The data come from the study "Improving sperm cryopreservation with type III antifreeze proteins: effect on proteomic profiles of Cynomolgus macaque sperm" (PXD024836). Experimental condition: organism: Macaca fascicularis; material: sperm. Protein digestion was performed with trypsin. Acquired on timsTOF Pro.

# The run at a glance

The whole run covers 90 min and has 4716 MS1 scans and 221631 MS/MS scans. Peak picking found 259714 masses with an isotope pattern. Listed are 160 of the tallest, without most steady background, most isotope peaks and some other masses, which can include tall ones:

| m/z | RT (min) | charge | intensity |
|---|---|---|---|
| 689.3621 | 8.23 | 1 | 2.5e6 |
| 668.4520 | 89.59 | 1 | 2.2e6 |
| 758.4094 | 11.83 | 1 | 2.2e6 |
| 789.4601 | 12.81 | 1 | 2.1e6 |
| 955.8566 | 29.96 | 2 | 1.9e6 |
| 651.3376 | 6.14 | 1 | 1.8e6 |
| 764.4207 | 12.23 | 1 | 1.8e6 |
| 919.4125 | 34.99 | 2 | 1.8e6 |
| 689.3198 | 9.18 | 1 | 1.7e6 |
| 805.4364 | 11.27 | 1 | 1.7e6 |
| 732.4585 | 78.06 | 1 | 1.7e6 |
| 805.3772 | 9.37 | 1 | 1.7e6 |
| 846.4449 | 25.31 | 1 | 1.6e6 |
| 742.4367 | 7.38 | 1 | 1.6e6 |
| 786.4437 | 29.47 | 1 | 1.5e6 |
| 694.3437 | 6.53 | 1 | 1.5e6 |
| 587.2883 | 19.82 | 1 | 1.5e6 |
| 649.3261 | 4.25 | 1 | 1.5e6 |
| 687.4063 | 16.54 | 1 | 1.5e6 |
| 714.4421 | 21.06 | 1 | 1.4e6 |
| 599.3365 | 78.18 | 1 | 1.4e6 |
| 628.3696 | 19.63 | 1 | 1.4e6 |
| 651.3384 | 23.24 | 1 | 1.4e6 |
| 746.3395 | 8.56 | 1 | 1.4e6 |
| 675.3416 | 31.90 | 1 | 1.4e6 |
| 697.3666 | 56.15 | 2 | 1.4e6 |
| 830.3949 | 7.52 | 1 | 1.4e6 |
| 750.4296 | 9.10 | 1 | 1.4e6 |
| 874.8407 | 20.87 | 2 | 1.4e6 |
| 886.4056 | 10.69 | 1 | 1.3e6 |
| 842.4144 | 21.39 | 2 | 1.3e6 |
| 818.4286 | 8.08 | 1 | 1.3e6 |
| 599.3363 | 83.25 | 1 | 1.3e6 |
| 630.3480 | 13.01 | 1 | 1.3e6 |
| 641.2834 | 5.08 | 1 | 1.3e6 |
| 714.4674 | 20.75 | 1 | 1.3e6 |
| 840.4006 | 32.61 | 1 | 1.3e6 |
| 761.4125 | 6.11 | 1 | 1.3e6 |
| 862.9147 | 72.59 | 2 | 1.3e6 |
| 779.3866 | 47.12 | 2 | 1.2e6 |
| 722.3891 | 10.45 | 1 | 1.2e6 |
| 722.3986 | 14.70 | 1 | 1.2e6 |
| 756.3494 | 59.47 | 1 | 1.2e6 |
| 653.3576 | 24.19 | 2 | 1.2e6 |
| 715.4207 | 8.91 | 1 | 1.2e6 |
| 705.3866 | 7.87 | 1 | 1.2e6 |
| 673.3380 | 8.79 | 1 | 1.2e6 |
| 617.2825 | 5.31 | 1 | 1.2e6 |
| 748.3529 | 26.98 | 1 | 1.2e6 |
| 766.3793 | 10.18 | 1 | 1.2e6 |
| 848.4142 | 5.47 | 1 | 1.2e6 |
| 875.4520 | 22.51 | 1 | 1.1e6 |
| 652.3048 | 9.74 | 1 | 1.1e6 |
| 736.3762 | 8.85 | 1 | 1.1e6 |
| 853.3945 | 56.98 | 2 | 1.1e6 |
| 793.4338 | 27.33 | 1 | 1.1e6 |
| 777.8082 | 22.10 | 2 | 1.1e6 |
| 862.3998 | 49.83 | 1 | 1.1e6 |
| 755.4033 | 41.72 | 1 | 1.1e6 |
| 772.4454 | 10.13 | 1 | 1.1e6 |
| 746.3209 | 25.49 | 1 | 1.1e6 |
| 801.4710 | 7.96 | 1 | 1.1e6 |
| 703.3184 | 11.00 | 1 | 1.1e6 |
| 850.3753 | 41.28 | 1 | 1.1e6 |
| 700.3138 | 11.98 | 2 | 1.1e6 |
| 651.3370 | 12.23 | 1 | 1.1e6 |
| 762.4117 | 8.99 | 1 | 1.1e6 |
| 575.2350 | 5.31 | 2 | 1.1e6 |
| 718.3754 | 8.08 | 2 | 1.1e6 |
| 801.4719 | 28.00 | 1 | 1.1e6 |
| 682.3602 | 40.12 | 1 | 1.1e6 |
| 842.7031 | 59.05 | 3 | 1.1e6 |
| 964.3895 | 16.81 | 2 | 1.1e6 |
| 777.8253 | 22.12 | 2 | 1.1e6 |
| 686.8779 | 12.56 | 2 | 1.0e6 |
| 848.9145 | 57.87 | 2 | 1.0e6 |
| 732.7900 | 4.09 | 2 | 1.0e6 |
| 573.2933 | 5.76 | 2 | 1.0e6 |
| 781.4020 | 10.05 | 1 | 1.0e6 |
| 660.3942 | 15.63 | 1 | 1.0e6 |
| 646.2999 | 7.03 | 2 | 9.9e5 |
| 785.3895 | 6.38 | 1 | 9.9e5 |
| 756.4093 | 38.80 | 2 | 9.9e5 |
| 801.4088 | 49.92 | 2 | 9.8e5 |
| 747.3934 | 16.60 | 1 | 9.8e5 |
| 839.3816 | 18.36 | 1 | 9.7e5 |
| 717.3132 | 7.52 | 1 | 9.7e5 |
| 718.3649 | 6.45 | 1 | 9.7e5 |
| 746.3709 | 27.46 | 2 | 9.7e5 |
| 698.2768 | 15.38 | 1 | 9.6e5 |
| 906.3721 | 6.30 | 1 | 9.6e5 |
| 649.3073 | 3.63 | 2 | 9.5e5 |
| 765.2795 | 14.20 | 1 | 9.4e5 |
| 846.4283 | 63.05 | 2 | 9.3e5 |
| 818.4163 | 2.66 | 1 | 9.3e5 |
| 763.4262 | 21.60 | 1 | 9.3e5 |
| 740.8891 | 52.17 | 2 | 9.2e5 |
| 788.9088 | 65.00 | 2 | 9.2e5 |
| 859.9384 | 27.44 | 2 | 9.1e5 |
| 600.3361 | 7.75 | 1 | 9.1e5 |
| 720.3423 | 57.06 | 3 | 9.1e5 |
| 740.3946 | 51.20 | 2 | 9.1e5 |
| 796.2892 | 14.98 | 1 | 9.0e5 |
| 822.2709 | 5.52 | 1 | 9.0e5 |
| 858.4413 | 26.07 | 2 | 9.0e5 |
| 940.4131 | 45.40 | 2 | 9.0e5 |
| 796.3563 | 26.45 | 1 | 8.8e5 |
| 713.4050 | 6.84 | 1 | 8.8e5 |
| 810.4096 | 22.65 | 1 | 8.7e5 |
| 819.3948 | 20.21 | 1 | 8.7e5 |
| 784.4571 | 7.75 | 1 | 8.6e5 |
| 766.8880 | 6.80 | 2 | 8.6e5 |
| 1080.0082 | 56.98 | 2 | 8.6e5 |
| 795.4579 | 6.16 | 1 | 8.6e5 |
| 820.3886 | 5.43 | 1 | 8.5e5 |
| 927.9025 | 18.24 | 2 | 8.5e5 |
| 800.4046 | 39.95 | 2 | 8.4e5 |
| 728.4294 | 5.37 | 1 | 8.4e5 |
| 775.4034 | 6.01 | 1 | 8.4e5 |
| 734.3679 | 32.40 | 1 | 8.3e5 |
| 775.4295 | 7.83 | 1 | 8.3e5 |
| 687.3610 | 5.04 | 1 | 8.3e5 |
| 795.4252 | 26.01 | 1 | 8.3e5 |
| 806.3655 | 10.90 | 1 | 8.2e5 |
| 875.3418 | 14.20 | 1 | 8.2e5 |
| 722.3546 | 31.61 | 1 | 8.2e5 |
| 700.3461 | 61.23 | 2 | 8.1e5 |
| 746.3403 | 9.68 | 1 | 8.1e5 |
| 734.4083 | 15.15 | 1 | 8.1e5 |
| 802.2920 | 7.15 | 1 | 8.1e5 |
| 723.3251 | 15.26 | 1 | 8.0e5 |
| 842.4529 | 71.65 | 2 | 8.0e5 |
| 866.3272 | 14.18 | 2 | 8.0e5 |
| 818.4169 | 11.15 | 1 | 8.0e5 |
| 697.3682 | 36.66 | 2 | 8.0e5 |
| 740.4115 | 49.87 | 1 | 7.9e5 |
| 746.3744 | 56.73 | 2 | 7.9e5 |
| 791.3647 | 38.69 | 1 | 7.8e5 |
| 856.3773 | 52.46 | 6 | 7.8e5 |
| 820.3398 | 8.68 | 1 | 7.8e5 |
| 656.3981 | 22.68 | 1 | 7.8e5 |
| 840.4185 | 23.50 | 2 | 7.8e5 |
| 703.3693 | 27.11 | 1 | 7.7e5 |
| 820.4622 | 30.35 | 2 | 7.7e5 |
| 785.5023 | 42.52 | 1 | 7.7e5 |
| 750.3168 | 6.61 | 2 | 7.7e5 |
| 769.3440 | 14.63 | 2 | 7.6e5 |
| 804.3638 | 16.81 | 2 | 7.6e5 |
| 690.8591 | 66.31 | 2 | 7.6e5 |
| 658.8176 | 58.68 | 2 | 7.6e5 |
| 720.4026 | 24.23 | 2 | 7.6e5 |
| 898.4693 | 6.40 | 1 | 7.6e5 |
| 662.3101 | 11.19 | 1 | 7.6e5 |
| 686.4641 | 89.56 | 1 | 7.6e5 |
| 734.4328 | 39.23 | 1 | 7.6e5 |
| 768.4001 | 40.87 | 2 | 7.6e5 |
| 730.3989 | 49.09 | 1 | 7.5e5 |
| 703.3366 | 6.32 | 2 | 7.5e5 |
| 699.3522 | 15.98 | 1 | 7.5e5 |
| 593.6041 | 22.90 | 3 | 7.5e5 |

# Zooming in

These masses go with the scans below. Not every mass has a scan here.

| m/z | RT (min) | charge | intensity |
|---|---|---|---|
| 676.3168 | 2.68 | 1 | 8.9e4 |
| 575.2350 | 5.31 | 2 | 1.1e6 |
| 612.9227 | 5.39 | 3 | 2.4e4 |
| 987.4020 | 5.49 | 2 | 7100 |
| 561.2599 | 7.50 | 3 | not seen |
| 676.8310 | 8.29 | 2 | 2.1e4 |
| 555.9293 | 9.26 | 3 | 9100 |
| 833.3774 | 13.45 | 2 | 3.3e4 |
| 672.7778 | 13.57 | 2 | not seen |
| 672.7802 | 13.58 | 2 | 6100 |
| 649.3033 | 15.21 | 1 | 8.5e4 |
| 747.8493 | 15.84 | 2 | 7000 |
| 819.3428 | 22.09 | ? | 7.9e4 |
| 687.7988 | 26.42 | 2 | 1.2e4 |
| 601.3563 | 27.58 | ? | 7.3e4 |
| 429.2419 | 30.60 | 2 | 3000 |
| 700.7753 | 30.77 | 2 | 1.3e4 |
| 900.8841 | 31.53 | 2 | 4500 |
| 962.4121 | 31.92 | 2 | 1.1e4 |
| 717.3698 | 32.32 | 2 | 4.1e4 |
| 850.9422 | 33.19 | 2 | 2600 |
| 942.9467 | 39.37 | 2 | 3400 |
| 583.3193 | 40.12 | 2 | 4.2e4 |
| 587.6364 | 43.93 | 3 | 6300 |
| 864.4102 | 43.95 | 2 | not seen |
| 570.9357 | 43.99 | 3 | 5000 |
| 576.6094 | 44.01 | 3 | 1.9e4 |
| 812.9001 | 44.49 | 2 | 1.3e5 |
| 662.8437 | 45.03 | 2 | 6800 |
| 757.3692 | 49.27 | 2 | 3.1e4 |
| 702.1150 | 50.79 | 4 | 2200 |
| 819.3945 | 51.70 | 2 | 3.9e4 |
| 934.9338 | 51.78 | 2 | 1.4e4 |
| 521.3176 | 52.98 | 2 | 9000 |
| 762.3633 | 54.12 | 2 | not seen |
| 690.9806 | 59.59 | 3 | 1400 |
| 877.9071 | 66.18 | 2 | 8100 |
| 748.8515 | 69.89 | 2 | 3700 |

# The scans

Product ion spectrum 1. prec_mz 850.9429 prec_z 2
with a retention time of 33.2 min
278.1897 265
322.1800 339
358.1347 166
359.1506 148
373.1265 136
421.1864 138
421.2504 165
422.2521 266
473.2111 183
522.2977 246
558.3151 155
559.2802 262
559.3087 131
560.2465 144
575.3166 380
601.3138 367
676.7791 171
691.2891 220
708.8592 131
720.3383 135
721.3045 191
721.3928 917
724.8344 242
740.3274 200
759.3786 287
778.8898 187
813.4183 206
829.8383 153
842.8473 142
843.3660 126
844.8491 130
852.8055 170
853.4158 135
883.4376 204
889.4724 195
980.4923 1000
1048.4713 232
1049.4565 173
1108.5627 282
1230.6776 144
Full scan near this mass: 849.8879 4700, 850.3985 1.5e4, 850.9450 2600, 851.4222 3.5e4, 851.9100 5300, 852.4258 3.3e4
Assignment: LAHVTAQPAPNPEDLK - 90%
Interpreted peaks: 322.1800 [b3+], 421.2504 [b4+], 522.2977 [b5+], 575.3166 [b6-H2O+], 601.3138 [y5+], 721.3928 [b7+], 883.4376 [y8+], 889.4724 [b9+], 980.4923 [y9+], 1108.5627 [y10+]

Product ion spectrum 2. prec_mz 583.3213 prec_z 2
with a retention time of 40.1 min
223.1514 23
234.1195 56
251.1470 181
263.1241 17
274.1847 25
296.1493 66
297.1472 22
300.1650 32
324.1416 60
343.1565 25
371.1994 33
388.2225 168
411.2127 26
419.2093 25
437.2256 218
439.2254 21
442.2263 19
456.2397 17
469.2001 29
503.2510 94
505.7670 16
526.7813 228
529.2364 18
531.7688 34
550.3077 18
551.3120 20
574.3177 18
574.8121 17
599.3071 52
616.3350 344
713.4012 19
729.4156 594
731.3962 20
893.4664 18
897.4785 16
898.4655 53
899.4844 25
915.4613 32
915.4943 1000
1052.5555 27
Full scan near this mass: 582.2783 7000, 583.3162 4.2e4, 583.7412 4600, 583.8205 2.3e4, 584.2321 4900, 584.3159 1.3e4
Assignment: LHWLLDNVR - 99%
Interpreted peaks: 223.1514 [a2+], 251.1470 [b2+], 274.1847 [y2+], 296.1493 [internal-HW-CO], 300.1650 [internal-WL], 324.1416 [internal-HW], 343.1565 [internal-LDN], 371.1994 [y3-NH3+], 388.2225 [y3+], 419.2093 [b3-H2O+], 437.2256 [b3+], 442.2263 [internal-LDNV], 456.2397 [internal-LLDN], 503.2510 [y4+], 526.7813 [y8++], 550.3077 [b4+], 574.3177 [precursor-H2O++], 574.8121 [precursor-NH3++], 599.3071 [y5-NH3+], 616.3350 [y5+], 729.4156 [y6+], 897.4785 [y7-H2O+], 898.4655 [y7-NH3+], 915.4943 [y7+], 1052.5555 [y8+]

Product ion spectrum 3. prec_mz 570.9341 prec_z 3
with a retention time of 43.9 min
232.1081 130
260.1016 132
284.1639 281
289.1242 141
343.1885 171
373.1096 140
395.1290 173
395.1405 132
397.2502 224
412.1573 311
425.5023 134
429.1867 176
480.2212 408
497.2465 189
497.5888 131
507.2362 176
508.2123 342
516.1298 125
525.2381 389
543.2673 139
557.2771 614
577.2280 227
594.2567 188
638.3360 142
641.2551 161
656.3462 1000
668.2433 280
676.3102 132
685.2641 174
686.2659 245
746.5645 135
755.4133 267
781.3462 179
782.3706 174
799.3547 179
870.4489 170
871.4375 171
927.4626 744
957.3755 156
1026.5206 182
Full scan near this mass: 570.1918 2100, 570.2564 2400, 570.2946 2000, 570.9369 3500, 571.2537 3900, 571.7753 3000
Assignment: WQN[Ammonia-loss]LC[Carbamidomethyl]VGDVVC[Carbamidomethyl]LHK - 55%; else WQ[Ammonia-loss]NLC[Carbamidomethyl]VGDVVC[Carbamidomethyl]LHK - 20%; else something else - 25%
The doubt is over which residue is modified.
Interpreted peaks, taking the likeliest candidate: 232.1081 [internal-C[Carbamidomethyl]V-CO], 260.1016 [internal-C[Carbamidomethyl]V], 284.1639 [y2+], 395.1290 [b3-NH3+], 397.2502 [y3+], 412.1573 [b3+], 497.2465 [a4+], 507.2362 [b4-H2O+], 508.2123 [b4-NH3+], 525.2381 [b4+], 557.2771 [y4+], 656.3462 [y5+], 668.2433 [b5-NH3+], 685.2641 [b5+], 755.4133 [y6+], 870.4489 [y7+], 927.4626 [y8+], 1026.5206 [y9+]

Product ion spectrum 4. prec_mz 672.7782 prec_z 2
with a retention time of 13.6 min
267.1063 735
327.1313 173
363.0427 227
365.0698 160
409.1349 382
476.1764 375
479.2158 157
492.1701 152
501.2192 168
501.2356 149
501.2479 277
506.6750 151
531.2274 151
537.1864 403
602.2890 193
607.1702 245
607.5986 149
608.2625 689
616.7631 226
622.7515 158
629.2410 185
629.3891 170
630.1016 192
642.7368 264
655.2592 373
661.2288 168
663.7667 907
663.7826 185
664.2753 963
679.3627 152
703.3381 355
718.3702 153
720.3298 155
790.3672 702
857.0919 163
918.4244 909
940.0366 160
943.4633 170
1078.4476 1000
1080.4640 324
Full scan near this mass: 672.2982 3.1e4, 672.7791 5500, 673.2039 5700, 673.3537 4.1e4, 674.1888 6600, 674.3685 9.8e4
Assignment: EHC[Carbamidomethyl]QSTTYYR - 99%
Interpreted peaks: 267.1063 [b2+], 327.1313 [internal-YY], 501.2479 [y3+], 531.2274 [y8-NH3++], 537.1864 [b4-H2O+], 602.2890 [y4+], 608.2625 [y9++], 663.7826 [precursor-H2O++], 664.2753 [precursor-NH3++], 703.3381 [y5+], 790.3672 [y6+], 918.4244 [y7+], 1078.4476 [y8+]

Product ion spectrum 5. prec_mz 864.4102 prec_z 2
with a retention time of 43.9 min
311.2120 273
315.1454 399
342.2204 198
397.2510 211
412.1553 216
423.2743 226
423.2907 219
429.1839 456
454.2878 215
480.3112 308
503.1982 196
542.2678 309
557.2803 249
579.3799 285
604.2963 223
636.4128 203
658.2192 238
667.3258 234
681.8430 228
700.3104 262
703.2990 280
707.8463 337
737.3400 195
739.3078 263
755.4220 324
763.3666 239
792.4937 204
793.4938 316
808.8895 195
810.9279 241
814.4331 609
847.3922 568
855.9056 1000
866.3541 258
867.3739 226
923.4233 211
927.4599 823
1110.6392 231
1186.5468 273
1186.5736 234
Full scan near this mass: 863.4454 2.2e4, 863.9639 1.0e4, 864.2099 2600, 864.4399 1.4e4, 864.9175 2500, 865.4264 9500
Assignment: WQNLC[Carbamidomethyl]VGDVVC[Carbamidomethyl]LHK - 99%
Interpreted peaks: 315.1454 [b2+], 397.2510 [y3+], 412.1553 [b3-NH3+], 429.1839 [b3+], 542.2678 [b4+], 557.2803 [y4+], 755.4220 [y6+], 855.9056 [precursor-NH3++], 927.4599 [y8+], 1186.5736 [y10+]
Likely interfering peptide: VPIIGVGGVSSGQDALEK, 2+, precursor 863.46. Ions: 423.2907 [b4+], 480.3112 [b5+], 579.3799 [b6+], 792.4937 [b9+]

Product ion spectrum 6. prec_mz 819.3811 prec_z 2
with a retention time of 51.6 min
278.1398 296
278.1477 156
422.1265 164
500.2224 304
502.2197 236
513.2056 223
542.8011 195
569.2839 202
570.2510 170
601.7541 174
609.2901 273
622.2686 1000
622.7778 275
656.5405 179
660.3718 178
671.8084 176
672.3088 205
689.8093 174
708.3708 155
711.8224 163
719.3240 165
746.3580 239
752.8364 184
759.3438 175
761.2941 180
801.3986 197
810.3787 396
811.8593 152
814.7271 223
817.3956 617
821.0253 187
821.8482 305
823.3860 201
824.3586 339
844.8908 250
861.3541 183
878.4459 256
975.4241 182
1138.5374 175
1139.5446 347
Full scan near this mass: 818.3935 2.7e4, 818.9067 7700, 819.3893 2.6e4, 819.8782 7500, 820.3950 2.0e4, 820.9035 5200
Assignment: unassigned

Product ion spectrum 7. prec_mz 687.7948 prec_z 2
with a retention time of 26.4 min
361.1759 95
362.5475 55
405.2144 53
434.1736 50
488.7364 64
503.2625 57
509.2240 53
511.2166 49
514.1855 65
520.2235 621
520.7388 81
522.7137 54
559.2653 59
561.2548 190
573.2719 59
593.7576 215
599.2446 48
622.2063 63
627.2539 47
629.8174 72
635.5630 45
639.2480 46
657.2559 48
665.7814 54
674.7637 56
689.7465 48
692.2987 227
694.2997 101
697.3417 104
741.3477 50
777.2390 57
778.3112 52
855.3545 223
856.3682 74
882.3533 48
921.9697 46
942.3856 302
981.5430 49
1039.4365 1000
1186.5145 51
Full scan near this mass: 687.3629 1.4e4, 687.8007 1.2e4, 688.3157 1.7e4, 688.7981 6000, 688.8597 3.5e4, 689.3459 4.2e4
Assignment: STFPSYMAEGER - 99%
Interpreted peaks: 361.1759 [y3+], 511.2166 [y9-H2O++], 520.2235 [y9++], 561.2548 [y5+], 593.7576 [y10++], 692.2987 [y6+], 855.3545 [y7+], 942.3856 [y8+], 1039.4365 [y9+], 1186.5145 [y10+]

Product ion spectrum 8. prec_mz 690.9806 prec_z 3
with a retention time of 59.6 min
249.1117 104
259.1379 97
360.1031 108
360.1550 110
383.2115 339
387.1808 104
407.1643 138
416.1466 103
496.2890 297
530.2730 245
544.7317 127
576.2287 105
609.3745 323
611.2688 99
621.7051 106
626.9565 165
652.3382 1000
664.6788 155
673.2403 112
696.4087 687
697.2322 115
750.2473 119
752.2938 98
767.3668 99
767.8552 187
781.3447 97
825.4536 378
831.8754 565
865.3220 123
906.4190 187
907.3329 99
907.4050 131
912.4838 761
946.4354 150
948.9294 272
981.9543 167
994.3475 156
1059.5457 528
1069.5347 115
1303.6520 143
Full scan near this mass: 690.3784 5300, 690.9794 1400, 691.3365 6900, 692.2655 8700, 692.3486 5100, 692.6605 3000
Assignment: SSSFEDDPFFSESILAHR - 99%
Interpreted peaks: 360.1031 [internal-EDD], 360.1550 [internal-DPF], 383.2115 [y3+], 496.2890 [y4+], 530.2730 [y9++], 609.3745 [y5+], 652.3382 [y11++], 696.4087 [y6+], 750.2473 [b7-H2O+], 767.3668 [y13++], 825.4536 [y7+], 831.8754 [y14++], 865.3220 [b8+], 912.4838 [y8+], 948.9294 [b17++], 1059.5457 [y9+], 1303.6520 [y11+]

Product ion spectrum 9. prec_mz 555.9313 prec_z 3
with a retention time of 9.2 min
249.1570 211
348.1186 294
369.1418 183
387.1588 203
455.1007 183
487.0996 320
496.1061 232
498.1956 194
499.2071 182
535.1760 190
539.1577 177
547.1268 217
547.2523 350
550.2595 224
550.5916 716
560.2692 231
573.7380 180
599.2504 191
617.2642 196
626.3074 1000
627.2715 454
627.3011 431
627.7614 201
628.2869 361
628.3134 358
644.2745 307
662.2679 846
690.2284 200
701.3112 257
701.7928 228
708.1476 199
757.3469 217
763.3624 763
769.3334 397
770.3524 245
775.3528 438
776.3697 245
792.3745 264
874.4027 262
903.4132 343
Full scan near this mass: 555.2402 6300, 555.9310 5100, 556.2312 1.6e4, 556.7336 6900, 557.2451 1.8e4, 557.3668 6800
Assignment: KGETMDLQHGSSFTK - 85%; else something else - 15%
Interpreted peaks: 348.1186 [internal-TMD], 547.2523 [b5+], 550.2595 [precursor-NH3+++], 560.2692 [y10++], 626.3074 [y6+], 627.2715 [b12-H2O++], 627.7614 [b12-NH3++], 662.2679 [b6+], 757.3469 [b7-H2O+], 763.3624 [y7+], 769.3334 [y14++], 775.3528 [b7+], 874.4027 [y8-NH3+], 903.4132 [b8+]

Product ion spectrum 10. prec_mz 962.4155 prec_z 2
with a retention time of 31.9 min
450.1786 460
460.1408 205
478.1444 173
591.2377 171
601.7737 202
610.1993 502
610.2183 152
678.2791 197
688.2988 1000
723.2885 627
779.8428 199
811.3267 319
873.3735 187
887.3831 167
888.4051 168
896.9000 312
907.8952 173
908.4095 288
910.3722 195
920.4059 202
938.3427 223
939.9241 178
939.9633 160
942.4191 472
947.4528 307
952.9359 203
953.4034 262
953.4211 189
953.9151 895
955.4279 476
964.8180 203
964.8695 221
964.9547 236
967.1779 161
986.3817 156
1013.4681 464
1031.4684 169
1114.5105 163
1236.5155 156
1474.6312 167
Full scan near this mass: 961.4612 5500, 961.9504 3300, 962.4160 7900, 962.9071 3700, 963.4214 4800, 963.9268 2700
Assignment: LREEC[Carbamidomethyl]PLDTSLC[Carbamidomethyl]TDTN - 90%
Interpreted peaks: 450.1786 [y4+], 610.2183 [y5+], 688.2988 [b5+], 723.2885 [y6+], 779.8428 [b13-NH3++], 887.3831 [b15-H2O++], 953.4211 [precursor-H2O++], 953.9151 [precursor-NH3++], 1013.4681 [b8+], 1114.5105 [b9+], 1236.5155 [y11+], 1474.6312 [b12+]

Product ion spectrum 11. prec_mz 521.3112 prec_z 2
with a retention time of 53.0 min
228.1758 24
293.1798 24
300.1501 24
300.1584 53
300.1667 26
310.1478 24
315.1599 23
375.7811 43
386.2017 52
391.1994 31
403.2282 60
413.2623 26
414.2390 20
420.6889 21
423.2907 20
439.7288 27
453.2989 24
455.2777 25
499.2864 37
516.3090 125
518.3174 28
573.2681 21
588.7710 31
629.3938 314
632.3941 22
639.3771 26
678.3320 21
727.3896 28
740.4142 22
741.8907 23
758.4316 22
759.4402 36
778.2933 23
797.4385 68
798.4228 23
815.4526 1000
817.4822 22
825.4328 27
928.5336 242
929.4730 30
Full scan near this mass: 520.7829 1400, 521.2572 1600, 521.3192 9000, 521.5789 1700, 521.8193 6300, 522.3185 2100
Assignment: LLGELLLDR - 95%
Interpreted peaks: 300.1501 [internal-LGE], 386.2017 [y3-NH3+], 403.2282 [y3+], 499.2864 [y4-NH3+], 516.3090 [y4+], 629.3938 [y5+], 740.4142 [y6-H2O+], 758.4316 [y6+], 797.4385 [y7-H2O+], 798.4228 [y7-NH3+], 815.4526 [y7+], 928.5336 [y8+]

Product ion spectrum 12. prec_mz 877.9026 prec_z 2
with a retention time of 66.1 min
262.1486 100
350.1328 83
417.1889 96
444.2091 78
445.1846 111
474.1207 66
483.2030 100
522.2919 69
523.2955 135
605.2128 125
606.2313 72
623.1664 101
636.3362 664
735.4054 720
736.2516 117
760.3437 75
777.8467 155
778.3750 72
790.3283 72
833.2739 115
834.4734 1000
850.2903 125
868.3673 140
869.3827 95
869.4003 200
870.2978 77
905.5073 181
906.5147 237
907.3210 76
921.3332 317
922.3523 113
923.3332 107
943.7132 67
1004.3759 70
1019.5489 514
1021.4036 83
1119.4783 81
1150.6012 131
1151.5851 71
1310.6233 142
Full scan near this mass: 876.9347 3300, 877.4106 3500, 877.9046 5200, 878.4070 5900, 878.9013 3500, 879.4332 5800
Assignment: LSDEC[Carbamidomethyl]MNAVVNFLSR - 99%
Interpreted peaks: 262.1486 [y2+], 445.1846 [b4+], 522.2919 [y4+], 605.2128 [b5+], 636.3362 [y5+], 735.4054 [y6+], 736.2516 [b6+], 777.8467 [y13++], 833.2739 [b7-NH3+], 834.4734 [y7+], 850.2903 [b7+], 869.4003 [precursor-NH3++], 905.5073 [y8+], 921.3332 [b8+], 1019.5489 [y9+], 1119.4783 [b10+], 1150.6012 [y10+], 1310.6233 [y11+]

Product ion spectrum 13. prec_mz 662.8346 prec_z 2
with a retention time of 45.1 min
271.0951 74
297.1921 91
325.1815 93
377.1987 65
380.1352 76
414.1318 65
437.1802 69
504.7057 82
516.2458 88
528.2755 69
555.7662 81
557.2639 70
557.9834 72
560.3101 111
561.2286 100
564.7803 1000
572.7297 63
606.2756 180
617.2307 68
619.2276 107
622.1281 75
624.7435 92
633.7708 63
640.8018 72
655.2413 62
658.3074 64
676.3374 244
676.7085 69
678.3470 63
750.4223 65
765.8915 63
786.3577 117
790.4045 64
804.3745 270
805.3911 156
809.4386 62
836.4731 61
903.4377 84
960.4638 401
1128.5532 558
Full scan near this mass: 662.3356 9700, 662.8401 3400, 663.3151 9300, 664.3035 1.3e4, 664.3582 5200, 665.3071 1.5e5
Assignment: PVPAGVEDGQTVR - 90%
Interpreted peaks: 325.1815 [internal-VPAG], 560.3101 [y5+], 564.7803 [y11++], 658.3074 [y6-NH3+], 804.3745 [y7+], 903.4377 [y8+], 960.4638 [y9+], 1128.5532 [y11+]

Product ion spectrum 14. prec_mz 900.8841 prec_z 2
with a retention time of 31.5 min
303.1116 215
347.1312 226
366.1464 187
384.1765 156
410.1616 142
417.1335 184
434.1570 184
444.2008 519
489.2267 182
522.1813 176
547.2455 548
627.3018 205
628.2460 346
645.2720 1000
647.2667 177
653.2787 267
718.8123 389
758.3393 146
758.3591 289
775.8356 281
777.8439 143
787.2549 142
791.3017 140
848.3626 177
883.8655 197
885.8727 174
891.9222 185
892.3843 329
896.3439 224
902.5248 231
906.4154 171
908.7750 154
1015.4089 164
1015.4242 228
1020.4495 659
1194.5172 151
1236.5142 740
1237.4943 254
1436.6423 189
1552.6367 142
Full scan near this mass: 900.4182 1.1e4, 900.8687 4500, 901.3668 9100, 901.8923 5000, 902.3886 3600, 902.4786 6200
Assignment: SYNSLSEDFLNSC[Carbamidomethyl]HK - 99%
Interpreted peaks: 347.1312 [b3-H2O+], 434.1570 [b4-H2O+], 444.2008 [y3+], 547.2455 [b5-H2O+], 628.2460 [y5-NH3+], 645.2720 [y5+], 718.8123 [y12++], 758.3591 [y6+], 775.8356 [y13++], 848.3626 [y14-H2O++], 892.3843 [precursor-NH3++], 896.3439 [b8+], 1020.4495 [y8+], 1236.5142 [y10+], 1436.6423 [y12+]

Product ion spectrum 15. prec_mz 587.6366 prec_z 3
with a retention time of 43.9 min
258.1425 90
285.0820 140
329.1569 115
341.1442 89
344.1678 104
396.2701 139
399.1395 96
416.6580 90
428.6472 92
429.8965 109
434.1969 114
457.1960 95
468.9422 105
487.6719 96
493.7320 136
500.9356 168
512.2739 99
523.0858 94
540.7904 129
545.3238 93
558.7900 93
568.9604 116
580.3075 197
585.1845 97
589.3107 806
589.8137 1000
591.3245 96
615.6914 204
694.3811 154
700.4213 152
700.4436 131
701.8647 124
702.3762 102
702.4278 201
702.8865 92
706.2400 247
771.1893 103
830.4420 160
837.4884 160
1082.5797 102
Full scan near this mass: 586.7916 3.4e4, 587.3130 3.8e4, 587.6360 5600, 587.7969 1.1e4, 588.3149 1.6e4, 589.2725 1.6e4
Assignment: GWDPKPGEGHLDALLR - 75%; else something else - 25%
Interpreted peaks: 341.1442 [internal-PGEG], 434.1969 [b8++], 512.2739 [y9++], 540.7904 [y10++], 580.3075 [y11-H2O++], 589.3107 [y11++], 589.8137 [y11++ isotope], 700.4436 [y6+], 837.4884 [y7+]

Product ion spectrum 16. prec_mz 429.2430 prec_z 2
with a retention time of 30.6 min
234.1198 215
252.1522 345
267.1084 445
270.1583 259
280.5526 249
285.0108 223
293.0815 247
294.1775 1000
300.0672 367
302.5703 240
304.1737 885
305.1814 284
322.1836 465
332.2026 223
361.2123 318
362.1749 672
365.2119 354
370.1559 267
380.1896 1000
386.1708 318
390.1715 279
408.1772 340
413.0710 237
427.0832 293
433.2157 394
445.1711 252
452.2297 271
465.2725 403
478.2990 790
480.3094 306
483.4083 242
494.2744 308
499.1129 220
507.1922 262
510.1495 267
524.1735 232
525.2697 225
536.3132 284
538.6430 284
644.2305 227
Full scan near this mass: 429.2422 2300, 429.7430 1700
Assignment: LEHLAFK - 75%; else something else - 25%
Interpreted peaks: 294.1775 [y2+], 365.2119 [y3+], 380.1896 [b3+], 478.2990 [y4+]

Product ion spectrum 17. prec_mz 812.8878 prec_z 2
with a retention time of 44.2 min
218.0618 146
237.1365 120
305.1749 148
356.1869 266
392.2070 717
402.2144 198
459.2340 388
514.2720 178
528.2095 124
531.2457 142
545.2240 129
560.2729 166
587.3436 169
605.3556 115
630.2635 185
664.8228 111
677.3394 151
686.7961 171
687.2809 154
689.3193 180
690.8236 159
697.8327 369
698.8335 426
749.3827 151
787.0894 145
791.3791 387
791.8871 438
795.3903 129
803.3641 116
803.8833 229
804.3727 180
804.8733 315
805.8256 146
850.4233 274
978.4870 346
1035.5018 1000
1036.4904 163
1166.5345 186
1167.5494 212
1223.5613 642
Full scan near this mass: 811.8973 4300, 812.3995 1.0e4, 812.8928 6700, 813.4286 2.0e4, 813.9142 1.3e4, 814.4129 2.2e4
Assignment: MVK[Carbamyl]GMGGAMDLVSSAK - 40%; else something else - 60%
Interpreted peaks: 305.1749 [y3+], 392.2070 [y4+], 402.2144 [b3+], 459.2340 [b4+], 630.2635 [b6-NH3+], 687.2809 [b7-NH3+], 689.3193 [y14-NH3++], 697.8327 [y14++], 803.8833 [precursor-H2O++], 804.3727 [precursor-NH3++], 804.8733 [precursor-NH3++ isotope], 850.4233 [y8+], 978.4870 [y10+], 1035.5018 [y11+], 1166.5345 [y12+], 1223.5613 [y13+]

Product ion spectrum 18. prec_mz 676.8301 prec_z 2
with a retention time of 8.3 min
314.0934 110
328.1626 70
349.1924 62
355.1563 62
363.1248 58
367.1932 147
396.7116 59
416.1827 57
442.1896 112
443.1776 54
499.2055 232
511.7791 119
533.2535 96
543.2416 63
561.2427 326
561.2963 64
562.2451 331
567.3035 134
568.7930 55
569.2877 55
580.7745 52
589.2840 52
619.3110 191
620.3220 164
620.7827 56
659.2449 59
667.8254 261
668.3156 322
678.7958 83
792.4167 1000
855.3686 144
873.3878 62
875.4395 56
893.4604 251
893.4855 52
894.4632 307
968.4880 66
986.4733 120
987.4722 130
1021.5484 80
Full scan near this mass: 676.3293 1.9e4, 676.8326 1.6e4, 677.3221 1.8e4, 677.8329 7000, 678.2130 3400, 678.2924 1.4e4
Assignment: DTDKTPQSIYGK - 99%
Interpreted peaks: 314.0934 [b3-H2O+], 367.1932 [y3+], 396.7116 [y7++], 442.1896 [b4-H2O+], 443.1776 [b4-NH3+], 533.2535 [a5+], 543.2416 [b5-H2O+], 561.2427 [b5+], 567.3035 [y5+], 568.7930 [y10++], 619.3110 [y11++], 667.8254 [precursor-H2O++], 668.3156 [precursor-NH3++], 792.4167 [y7+], 855.3686 [b8-H2O+], 873.3878 [b8+], 875.4395 [y8-H2O+], 893.4604 [y8+], 986.4733 [b9+], 987.4722 [b9+ isotope], 1021.5484 [y9+]

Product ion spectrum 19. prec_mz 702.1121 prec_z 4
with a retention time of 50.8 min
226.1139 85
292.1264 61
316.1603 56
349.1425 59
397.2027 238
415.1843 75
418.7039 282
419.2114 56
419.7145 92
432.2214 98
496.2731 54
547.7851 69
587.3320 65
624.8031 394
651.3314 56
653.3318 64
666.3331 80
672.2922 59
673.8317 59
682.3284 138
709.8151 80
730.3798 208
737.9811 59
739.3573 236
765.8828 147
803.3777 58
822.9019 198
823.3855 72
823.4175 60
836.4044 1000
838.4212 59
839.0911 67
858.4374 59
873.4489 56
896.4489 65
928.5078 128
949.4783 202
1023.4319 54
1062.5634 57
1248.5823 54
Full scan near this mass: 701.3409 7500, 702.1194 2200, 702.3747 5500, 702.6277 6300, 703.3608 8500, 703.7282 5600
Assignment: IIYQGHHGDVGAPIADVILPGAAYTEK - 60%; else something else - 40%
Interpreted peaks: 226.1139 [internal-GAP], 292.1264 [internal-YQ], 397.2027 [internal-PIAD], 418.7039 [y8++], 496.2731 [internal-PIADV], 624.8031 [b12++], 682.3284 [y6+], 739.3573 [y7+], 822.9019 [b16++], 836.4044 [y8+], 949.4783 [y9+], 1062.5634 [y10+], 1248.5823 [b12+]

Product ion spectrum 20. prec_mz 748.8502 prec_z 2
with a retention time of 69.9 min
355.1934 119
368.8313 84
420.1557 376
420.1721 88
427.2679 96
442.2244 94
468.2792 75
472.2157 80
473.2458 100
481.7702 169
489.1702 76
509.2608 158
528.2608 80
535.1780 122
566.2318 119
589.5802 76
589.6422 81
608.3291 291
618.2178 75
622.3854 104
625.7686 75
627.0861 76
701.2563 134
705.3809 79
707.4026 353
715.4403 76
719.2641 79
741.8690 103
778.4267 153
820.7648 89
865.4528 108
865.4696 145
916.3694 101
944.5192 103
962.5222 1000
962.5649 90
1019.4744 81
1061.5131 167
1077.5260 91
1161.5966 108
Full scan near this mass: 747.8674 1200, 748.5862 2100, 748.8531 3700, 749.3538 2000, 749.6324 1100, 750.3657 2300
Assignment: C[Pyro-carbamidomethyl]YLDPSAVVSFQK - 70%; else something else - 30%
Interpreted peaks: 355.1934 [internal-PSAV], 420.1557 [b3+], 535.1780 [b4+], 608.3291 [y5+], 701.2563 [b6-H2O+], 707.4026 [y6+], 719.2641 [b6+], 865.4696 [y8+], 944.5192 [y9-H2O+], 962.5222 [y9+]

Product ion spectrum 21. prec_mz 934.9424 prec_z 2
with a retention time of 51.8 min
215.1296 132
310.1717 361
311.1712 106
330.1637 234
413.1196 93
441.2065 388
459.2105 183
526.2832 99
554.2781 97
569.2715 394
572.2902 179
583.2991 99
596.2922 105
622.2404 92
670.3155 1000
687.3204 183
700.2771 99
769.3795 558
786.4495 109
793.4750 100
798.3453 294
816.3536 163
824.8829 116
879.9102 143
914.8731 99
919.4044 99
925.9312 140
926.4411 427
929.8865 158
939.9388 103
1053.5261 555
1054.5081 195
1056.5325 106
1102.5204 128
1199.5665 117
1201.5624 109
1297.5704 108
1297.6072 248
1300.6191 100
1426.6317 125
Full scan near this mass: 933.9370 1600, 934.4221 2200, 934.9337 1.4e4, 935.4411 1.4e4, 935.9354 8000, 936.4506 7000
Assignment: IESLEDEGNIVTQMYK - 99%
Interpreted peaks: 310.1717 [y2+], 330.1637 [b3+], 441.2065 [y3+], 554.2781 [b5-H2O+], 569.2715 [y4+], 572.2902 [b5+], 670.3155 [y5+], 687.3204 [b6+], 769.3795 [y6+], 798.3453 [b7-H2O+], 816.3536 [b7+], 925.9312 [precursor-H2O++], 926.4411 [precursor-NH3++], 1053.5261 [y9+], 1199.5665 [b11+], 1297.6072 [y11+], 1300.6191 [b12+], 1426.6317 [y12+]

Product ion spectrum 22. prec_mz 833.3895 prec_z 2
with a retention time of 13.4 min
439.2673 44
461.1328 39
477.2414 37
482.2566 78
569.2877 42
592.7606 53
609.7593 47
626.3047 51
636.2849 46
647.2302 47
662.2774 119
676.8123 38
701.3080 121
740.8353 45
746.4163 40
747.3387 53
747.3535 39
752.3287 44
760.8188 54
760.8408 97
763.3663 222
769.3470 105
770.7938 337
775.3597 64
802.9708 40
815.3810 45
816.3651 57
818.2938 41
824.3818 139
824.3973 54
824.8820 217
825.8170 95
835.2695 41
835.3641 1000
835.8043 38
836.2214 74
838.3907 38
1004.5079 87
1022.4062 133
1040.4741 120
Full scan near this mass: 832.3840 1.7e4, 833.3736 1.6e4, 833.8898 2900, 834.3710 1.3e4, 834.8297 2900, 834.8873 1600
The same neutral mass as scan 9, at another charge, but 4 min later. Shared peaks include that scan's b6+, b7+, y6+, y7+ and y14++.
Assignment: KGETMDLQHGSSFTK - 99%
Interpreted peaks: 482.2566 [y4+], 569.2877 [y5+], 626.3047 [y6+], 636.2849 [b12++], 662.2774 [b6+], 701.3080 [b13-NH3++], 740.8353 [y13++], 763.3663 [y7+], 769.3470 [y14++], 775.3597 [b7+], 824.3818 [precursor-H2O++], 824.8820 [precursor-NH3++], 1004.5079 [y9+], 1040.4741 [b9+]

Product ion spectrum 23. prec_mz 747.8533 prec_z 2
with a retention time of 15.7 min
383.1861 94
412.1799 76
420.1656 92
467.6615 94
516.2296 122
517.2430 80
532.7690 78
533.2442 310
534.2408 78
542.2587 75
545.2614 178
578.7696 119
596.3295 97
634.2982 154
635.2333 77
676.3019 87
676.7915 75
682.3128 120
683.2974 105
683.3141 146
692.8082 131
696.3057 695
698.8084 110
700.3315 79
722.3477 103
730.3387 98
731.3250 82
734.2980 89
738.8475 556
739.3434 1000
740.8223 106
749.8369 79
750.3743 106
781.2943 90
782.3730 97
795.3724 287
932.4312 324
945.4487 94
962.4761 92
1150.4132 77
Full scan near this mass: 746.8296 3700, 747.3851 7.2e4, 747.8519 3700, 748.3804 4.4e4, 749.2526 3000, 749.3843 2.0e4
Assignment: QTLGYHVYPTC[Carbamidomethyl]R - 90%
Interpreted peaks: 383.1861 [b4-NH3+], 533.2442 [y4+], 545.2614 [b5-H2O+], 683.3141 [b6-NH3+], 696.3057 [y5+], 700.3315 [b6+], 738.8475 [precursor-H2O++], 739.3434 [precursor-NH3++], 782.3730 [b7-NH3+], 795.3724 [y6+], 932.4312 [y7+]

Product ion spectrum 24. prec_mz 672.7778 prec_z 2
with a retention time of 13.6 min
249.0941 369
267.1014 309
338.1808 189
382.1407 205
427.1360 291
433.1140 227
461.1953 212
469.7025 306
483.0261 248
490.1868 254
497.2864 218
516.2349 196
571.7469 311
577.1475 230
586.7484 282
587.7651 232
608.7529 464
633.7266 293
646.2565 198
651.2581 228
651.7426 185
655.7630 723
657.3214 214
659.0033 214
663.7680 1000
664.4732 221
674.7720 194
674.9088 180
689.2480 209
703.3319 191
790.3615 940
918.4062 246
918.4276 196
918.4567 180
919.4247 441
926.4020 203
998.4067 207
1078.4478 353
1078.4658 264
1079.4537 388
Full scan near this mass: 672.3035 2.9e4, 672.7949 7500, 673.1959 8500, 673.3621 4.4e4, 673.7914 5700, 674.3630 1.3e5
The same precursor as scan 4 and at about the same time. Recurring here: that scan's y5+, y6+, y7+ and y8+.
Assignment: EHC[Carbamidomethyl]QSTTYYR - 99%
Interpreted peaks: 249.0941 [b2-H2O+], 338.1808 [y2+], 427.1360 [b3+], 663.7680 [precursor-H2O++], 703.3319 [y5+], 790.3615 [y6+], 918.4276 [y7+], 1078.4658 [y8+]

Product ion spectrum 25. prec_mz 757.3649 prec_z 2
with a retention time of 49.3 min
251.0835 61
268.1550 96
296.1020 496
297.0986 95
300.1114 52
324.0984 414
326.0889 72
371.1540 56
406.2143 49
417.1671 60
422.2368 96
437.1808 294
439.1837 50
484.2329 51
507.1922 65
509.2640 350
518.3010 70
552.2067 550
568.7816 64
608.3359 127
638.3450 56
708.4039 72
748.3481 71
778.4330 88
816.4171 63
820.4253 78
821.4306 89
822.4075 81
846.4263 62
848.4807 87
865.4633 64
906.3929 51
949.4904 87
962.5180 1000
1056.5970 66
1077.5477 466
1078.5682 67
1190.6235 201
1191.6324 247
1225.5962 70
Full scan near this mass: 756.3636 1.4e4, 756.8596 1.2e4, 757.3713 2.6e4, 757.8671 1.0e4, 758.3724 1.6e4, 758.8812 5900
Assignment: C[Carbamidomethyl]YLDPSAVVSFQK - 99%
Interpreted peaks: 296.1020 [a2+], 324.0984 [b2+], 371.1540 [internal-DPSA], 422.2368 [y3+], 437.1808 [b3+], 509.2640 [y4+], 552.2067 [b4+], 608.3359 [y5+], 748.3481 [precursor-H2O++], 778.4330 [y7+], 865.4633 [y8+], 906.3929 [b8+], 962.5180 [y9+], 1077.5477 [y10+], 1190.6235 [y11+], 1191.6324 [y11+ isotope]

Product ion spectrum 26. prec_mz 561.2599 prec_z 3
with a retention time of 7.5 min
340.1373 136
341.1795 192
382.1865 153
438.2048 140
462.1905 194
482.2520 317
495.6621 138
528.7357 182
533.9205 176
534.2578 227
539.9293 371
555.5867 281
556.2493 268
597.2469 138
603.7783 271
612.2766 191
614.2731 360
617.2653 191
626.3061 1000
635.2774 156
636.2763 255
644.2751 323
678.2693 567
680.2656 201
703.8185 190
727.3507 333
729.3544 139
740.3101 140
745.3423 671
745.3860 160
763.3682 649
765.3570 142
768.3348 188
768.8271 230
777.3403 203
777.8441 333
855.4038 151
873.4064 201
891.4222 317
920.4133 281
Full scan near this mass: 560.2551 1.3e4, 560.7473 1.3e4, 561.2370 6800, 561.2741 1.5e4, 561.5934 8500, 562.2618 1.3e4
Against scan 9, this peptide measures about 15.99 Da heavier. Recurring here: scan 9's y6+ and y7+. Moved by the same mass, divided by the ion's charge: that scan's b6+ to 678.2693, y14++ to 777.3403.
Assignment: KGETM[Oxidation]DLQHGSSFTK - 99%
Interpreted peaks: 382.1865 [y7++], 482.2520 [y4+], 528.7357 [b9++], 539.9293 [precursor-CH4SO+++], 555.5867 [precursor-NH3+++], 614.2731 [b6-CH4SO+], 626.3061 [y6+], 635.2774 [b12-H2O++], 644.2751 [b12++], 678.2693 [b6+], 727.3507 [b7-CH4SO+], 740.3101 [y13-NH3++], 745.3423 [y14-CH4SO++], 763.3682 [y7+], 768.3348 [b14++], 768.8271 [y14-NH3++], 777.3403 [y14++], 777.8441 [y14++ isotope], 873.4064 [y8-H2O+], 891.4222 [y8+]

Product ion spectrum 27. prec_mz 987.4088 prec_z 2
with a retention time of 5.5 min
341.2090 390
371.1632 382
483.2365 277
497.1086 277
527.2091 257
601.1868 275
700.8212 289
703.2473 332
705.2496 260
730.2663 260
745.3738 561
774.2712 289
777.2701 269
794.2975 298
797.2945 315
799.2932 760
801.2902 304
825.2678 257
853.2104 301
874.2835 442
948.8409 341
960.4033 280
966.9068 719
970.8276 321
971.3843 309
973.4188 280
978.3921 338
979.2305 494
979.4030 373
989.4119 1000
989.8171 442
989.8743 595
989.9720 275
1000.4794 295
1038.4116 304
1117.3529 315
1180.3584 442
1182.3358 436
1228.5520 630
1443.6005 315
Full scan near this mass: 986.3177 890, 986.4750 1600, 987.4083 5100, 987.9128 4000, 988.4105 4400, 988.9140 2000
Assignment: QNQC[Carbamidomethyl]SQPK[Carbamyl]GNQC[Carbamidomethyl]C[Carbamidomethyl]PPK - 25%; else QNQC[Carbamidomethyl]SQPKGNQC[Carbamidomethyl]C[Carbamidomethyl]PPK[Carbamyl] - 10%; else something else - 65%
The doubt is over which residue is modified.
Interpreted peaks, taking the likeliest candidate: 371.1632 [b3+], 483.2365 [y4-H2O+], 960.4033 [y8+], 1228.5520 [y10+]

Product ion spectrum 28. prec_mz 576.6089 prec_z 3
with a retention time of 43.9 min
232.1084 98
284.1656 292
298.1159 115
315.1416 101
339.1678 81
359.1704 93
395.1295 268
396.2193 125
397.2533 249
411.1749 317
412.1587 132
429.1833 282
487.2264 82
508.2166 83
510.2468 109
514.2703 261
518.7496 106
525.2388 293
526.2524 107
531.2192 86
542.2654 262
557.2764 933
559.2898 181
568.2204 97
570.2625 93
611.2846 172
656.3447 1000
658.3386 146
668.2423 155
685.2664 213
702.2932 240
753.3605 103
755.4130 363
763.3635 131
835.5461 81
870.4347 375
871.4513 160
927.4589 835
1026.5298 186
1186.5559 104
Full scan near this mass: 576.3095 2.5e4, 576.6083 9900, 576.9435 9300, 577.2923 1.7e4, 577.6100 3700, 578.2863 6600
Same neutral mass as scan 5, in a different charge state and at about the same time. Recurring here: scan 5's b2+, b3+, b4+, y3+, y4+, y6+, y8+ and y10+.
Assignment: WQNLC[Carbamidomethyl]VGDVVC[Carbamidomethyl]LHK - 99%
Interpreted peaks: 284.1656 [y2+], 298.1159 [b2-NH3+], 315.1416 [b2+], 359.1704 [internal-VVC[Carbamidomethyl]], 397.2533 [y3+], 411.1749 [b3-H2O+], 412.1587 [b3-NH3+], 429.1833 [b3+], 487.2264 [internal-NLC[Carbamidomethyl]V], 514.2703 [a4+], 525.2388 [b4-NH3+], 542.2654 [b4+], 557.2764 [y4+], 656.3447 [y5+], 685.2664 [b5-NH3+], 702.2932 [b5+], 755.4130 [y6+], 870.4347 [y7+], 927.4589 [y8+], 1026.5298 [y9+], 1186.5559 [y10+]

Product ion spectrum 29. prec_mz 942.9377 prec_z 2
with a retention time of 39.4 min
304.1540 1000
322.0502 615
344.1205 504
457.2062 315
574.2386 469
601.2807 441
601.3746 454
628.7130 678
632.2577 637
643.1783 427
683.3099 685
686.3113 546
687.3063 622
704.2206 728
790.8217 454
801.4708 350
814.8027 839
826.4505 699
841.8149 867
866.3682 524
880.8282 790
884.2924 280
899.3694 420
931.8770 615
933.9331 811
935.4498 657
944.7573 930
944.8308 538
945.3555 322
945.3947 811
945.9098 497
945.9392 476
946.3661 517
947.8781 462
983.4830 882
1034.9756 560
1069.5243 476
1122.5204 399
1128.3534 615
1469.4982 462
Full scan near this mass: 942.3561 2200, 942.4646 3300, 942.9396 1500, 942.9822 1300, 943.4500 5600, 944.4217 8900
Against scan 21, the neutral mass is about 15.99 Da heavier. Recurring here: scan 21's b6+. Shifted by that mass: that scan's y3+ to 457.2062, y5+ to 686.3113, y9+ to 1069.5243.
Assignment: IESLEDEGNIVTQM[Oxidation]YK - 90%
Interpreted peaks: 457.2062 [y3+], 686.3113 [y5+], 687.3063 [b6+], 933.9331 [precursor-H2O++], 1069.5243 [y9+]

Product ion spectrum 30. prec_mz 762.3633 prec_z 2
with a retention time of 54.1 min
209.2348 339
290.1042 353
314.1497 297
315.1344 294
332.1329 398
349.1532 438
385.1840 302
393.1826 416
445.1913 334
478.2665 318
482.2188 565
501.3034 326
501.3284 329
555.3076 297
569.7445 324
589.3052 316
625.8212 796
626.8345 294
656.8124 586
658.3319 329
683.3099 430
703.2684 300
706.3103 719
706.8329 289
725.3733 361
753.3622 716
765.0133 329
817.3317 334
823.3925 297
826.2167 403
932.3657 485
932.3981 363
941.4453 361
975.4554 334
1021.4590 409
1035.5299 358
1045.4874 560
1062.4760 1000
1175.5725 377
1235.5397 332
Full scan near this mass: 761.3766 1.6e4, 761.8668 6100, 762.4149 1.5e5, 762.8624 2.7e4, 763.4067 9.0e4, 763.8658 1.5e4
Assignment: PNHLMETLYSYR - 65%; else something else - 35%
Interpreted peaks: 332.1329 [b3-NH3+], 656.8124 [y10++], 753.3622 [precursor-H2O++], 823.3925 [b7+], 1062.4760 [y8+], 1175.5725 [y9+]

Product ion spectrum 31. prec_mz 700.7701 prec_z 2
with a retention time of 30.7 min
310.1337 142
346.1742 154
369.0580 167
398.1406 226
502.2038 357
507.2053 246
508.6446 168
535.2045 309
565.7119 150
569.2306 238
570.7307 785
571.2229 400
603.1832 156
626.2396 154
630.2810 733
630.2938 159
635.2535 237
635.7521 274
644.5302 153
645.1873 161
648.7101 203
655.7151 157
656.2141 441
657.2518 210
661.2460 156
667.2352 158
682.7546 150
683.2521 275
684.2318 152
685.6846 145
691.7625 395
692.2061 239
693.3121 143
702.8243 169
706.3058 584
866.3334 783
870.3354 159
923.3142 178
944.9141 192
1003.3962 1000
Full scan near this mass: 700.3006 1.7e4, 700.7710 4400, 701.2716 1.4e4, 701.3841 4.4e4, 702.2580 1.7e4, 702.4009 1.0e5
Assignment: MEHHC[Carbamidomethyl]NNSTDR - 99%
Interpreted peaks: 398.1406 [b3+], 502.2038 [y8++], 535.2045 [b4+], 570.7307 [y9++], 626.2396 [y10-H2O++], 635.2535 [y10++], 635.7521 [y10++ isotope], 691.7625 [precursor-H2O++], 706.3058 [y6+], 866.3334 [y7+], 923.3142 [b7+], 1003.3962 [y8+]

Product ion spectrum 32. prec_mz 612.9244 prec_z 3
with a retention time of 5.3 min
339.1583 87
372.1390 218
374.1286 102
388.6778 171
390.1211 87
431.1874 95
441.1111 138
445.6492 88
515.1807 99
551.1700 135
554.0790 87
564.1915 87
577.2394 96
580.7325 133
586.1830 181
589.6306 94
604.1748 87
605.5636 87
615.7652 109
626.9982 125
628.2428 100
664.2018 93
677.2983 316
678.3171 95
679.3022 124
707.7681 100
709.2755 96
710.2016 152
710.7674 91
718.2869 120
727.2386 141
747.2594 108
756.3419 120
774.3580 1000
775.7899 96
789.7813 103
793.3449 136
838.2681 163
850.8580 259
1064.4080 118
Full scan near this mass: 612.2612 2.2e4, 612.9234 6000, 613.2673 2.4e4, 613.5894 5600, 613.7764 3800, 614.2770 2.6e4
Assignment: no peptide assigned

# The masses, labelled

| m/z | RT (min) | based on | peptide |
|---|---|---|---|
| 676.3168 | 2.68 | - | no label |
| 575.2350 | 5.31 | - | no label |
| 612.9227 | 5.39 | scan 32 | no label |
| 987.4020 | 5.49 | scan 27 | QNQC[Carbamidomethyl]SQPK[Carbamyl]GNQC[Carbamidomethyl]C[Carbamidomethyl]PPK (only a guess) |
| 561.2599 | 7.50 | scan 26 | KGETM[Oxidation]DLQHGSSFTK |
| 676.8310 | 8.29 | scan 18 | DTDKTPQSIYGK |
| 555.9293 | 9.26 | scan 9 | KGETMDLQHGSSFTK |
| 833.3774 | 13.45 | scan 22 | KGETMDLQHGSSFTK |
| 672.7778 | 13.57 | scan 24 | EHC[Carbamidomethyl]QSTTYYR |
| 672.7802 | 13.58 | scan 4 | EHC[Carbamidomethyl]QSTTYYR |
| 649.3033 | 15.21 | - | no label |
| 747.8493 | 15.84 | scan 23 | QTLGYHVYPTC[Carbamidomethyl]R |
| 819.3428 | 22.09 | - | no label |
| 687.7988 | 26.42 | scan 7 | STFPSYMAEGER |
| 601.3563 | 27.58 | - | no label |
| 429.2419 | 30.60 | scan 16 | LEHLAFK (uncertain) |
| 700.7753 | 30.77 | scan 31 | MEHHC[Carbamidomethyl]NNSTDR |
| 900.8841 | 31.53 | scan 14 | SYNSLSEDFLNSC[Carbamidomethyl]HK |
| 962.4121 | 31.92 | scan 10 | LREEC[Carbamidomethyl]PLDTSLC[Carbamidomethyl]TDTN |
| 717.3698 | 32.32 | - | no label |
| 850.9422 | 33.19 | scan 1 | LAHVTAQPAPNPEDLK |
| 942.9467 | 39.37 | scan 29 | IESLEDEGNIVTQM[Oxidation]YK |
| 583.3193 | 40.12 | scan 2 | LHWLLDNVR |
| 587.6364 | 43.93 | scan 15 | GWDPKPGEGHLDALLR (uncertain) |
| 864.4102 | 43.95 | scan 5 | WQNLC[Carbamidomethyl]VGDVVC[Carbamidomethyl]LHK |
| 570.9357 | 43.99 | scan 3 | WQN[Ammonia-loss]LC[Carbamidomethyl]VGDVVC[Carbamidomethyl]LHK (uncertain) |
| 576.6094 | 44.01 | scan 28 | WQNLC[Carbamidomethyl]VGDVVC[Carbamidomethyl]LHK |
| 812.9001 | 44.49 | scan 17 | MVK[Carbamyl]GMGGAMDLVSSAK (only a guess) |
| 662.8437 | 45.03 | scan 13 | PVPAGVEDGQTVR |
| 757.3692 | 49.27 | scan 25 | C[Carbamidomethyl]YLDPSAVVSFQK |
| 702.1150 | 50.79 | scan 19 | IIYQGHHGDVGAPIADVILPGAAYTEK (uncertain) |
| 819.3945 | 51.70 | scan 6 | no label |
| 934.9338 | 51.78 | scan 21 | IESLEDEGNIVTQMYK |
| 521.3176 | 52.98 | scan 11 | LLGELLLDR |
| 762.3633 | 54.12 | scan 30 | PNHLMETLYSYR (uncertain) |
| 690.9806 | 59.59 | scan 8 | SSSFEDDPFFSESILAHR |
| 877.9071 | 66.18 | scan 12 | LSDEC[Carbamidomethyl]MNAVVNFLSR |
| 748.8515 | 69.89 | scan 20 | C[Pyro-carbamidomethyl]YLDPSAVVSFQK (uncertain) |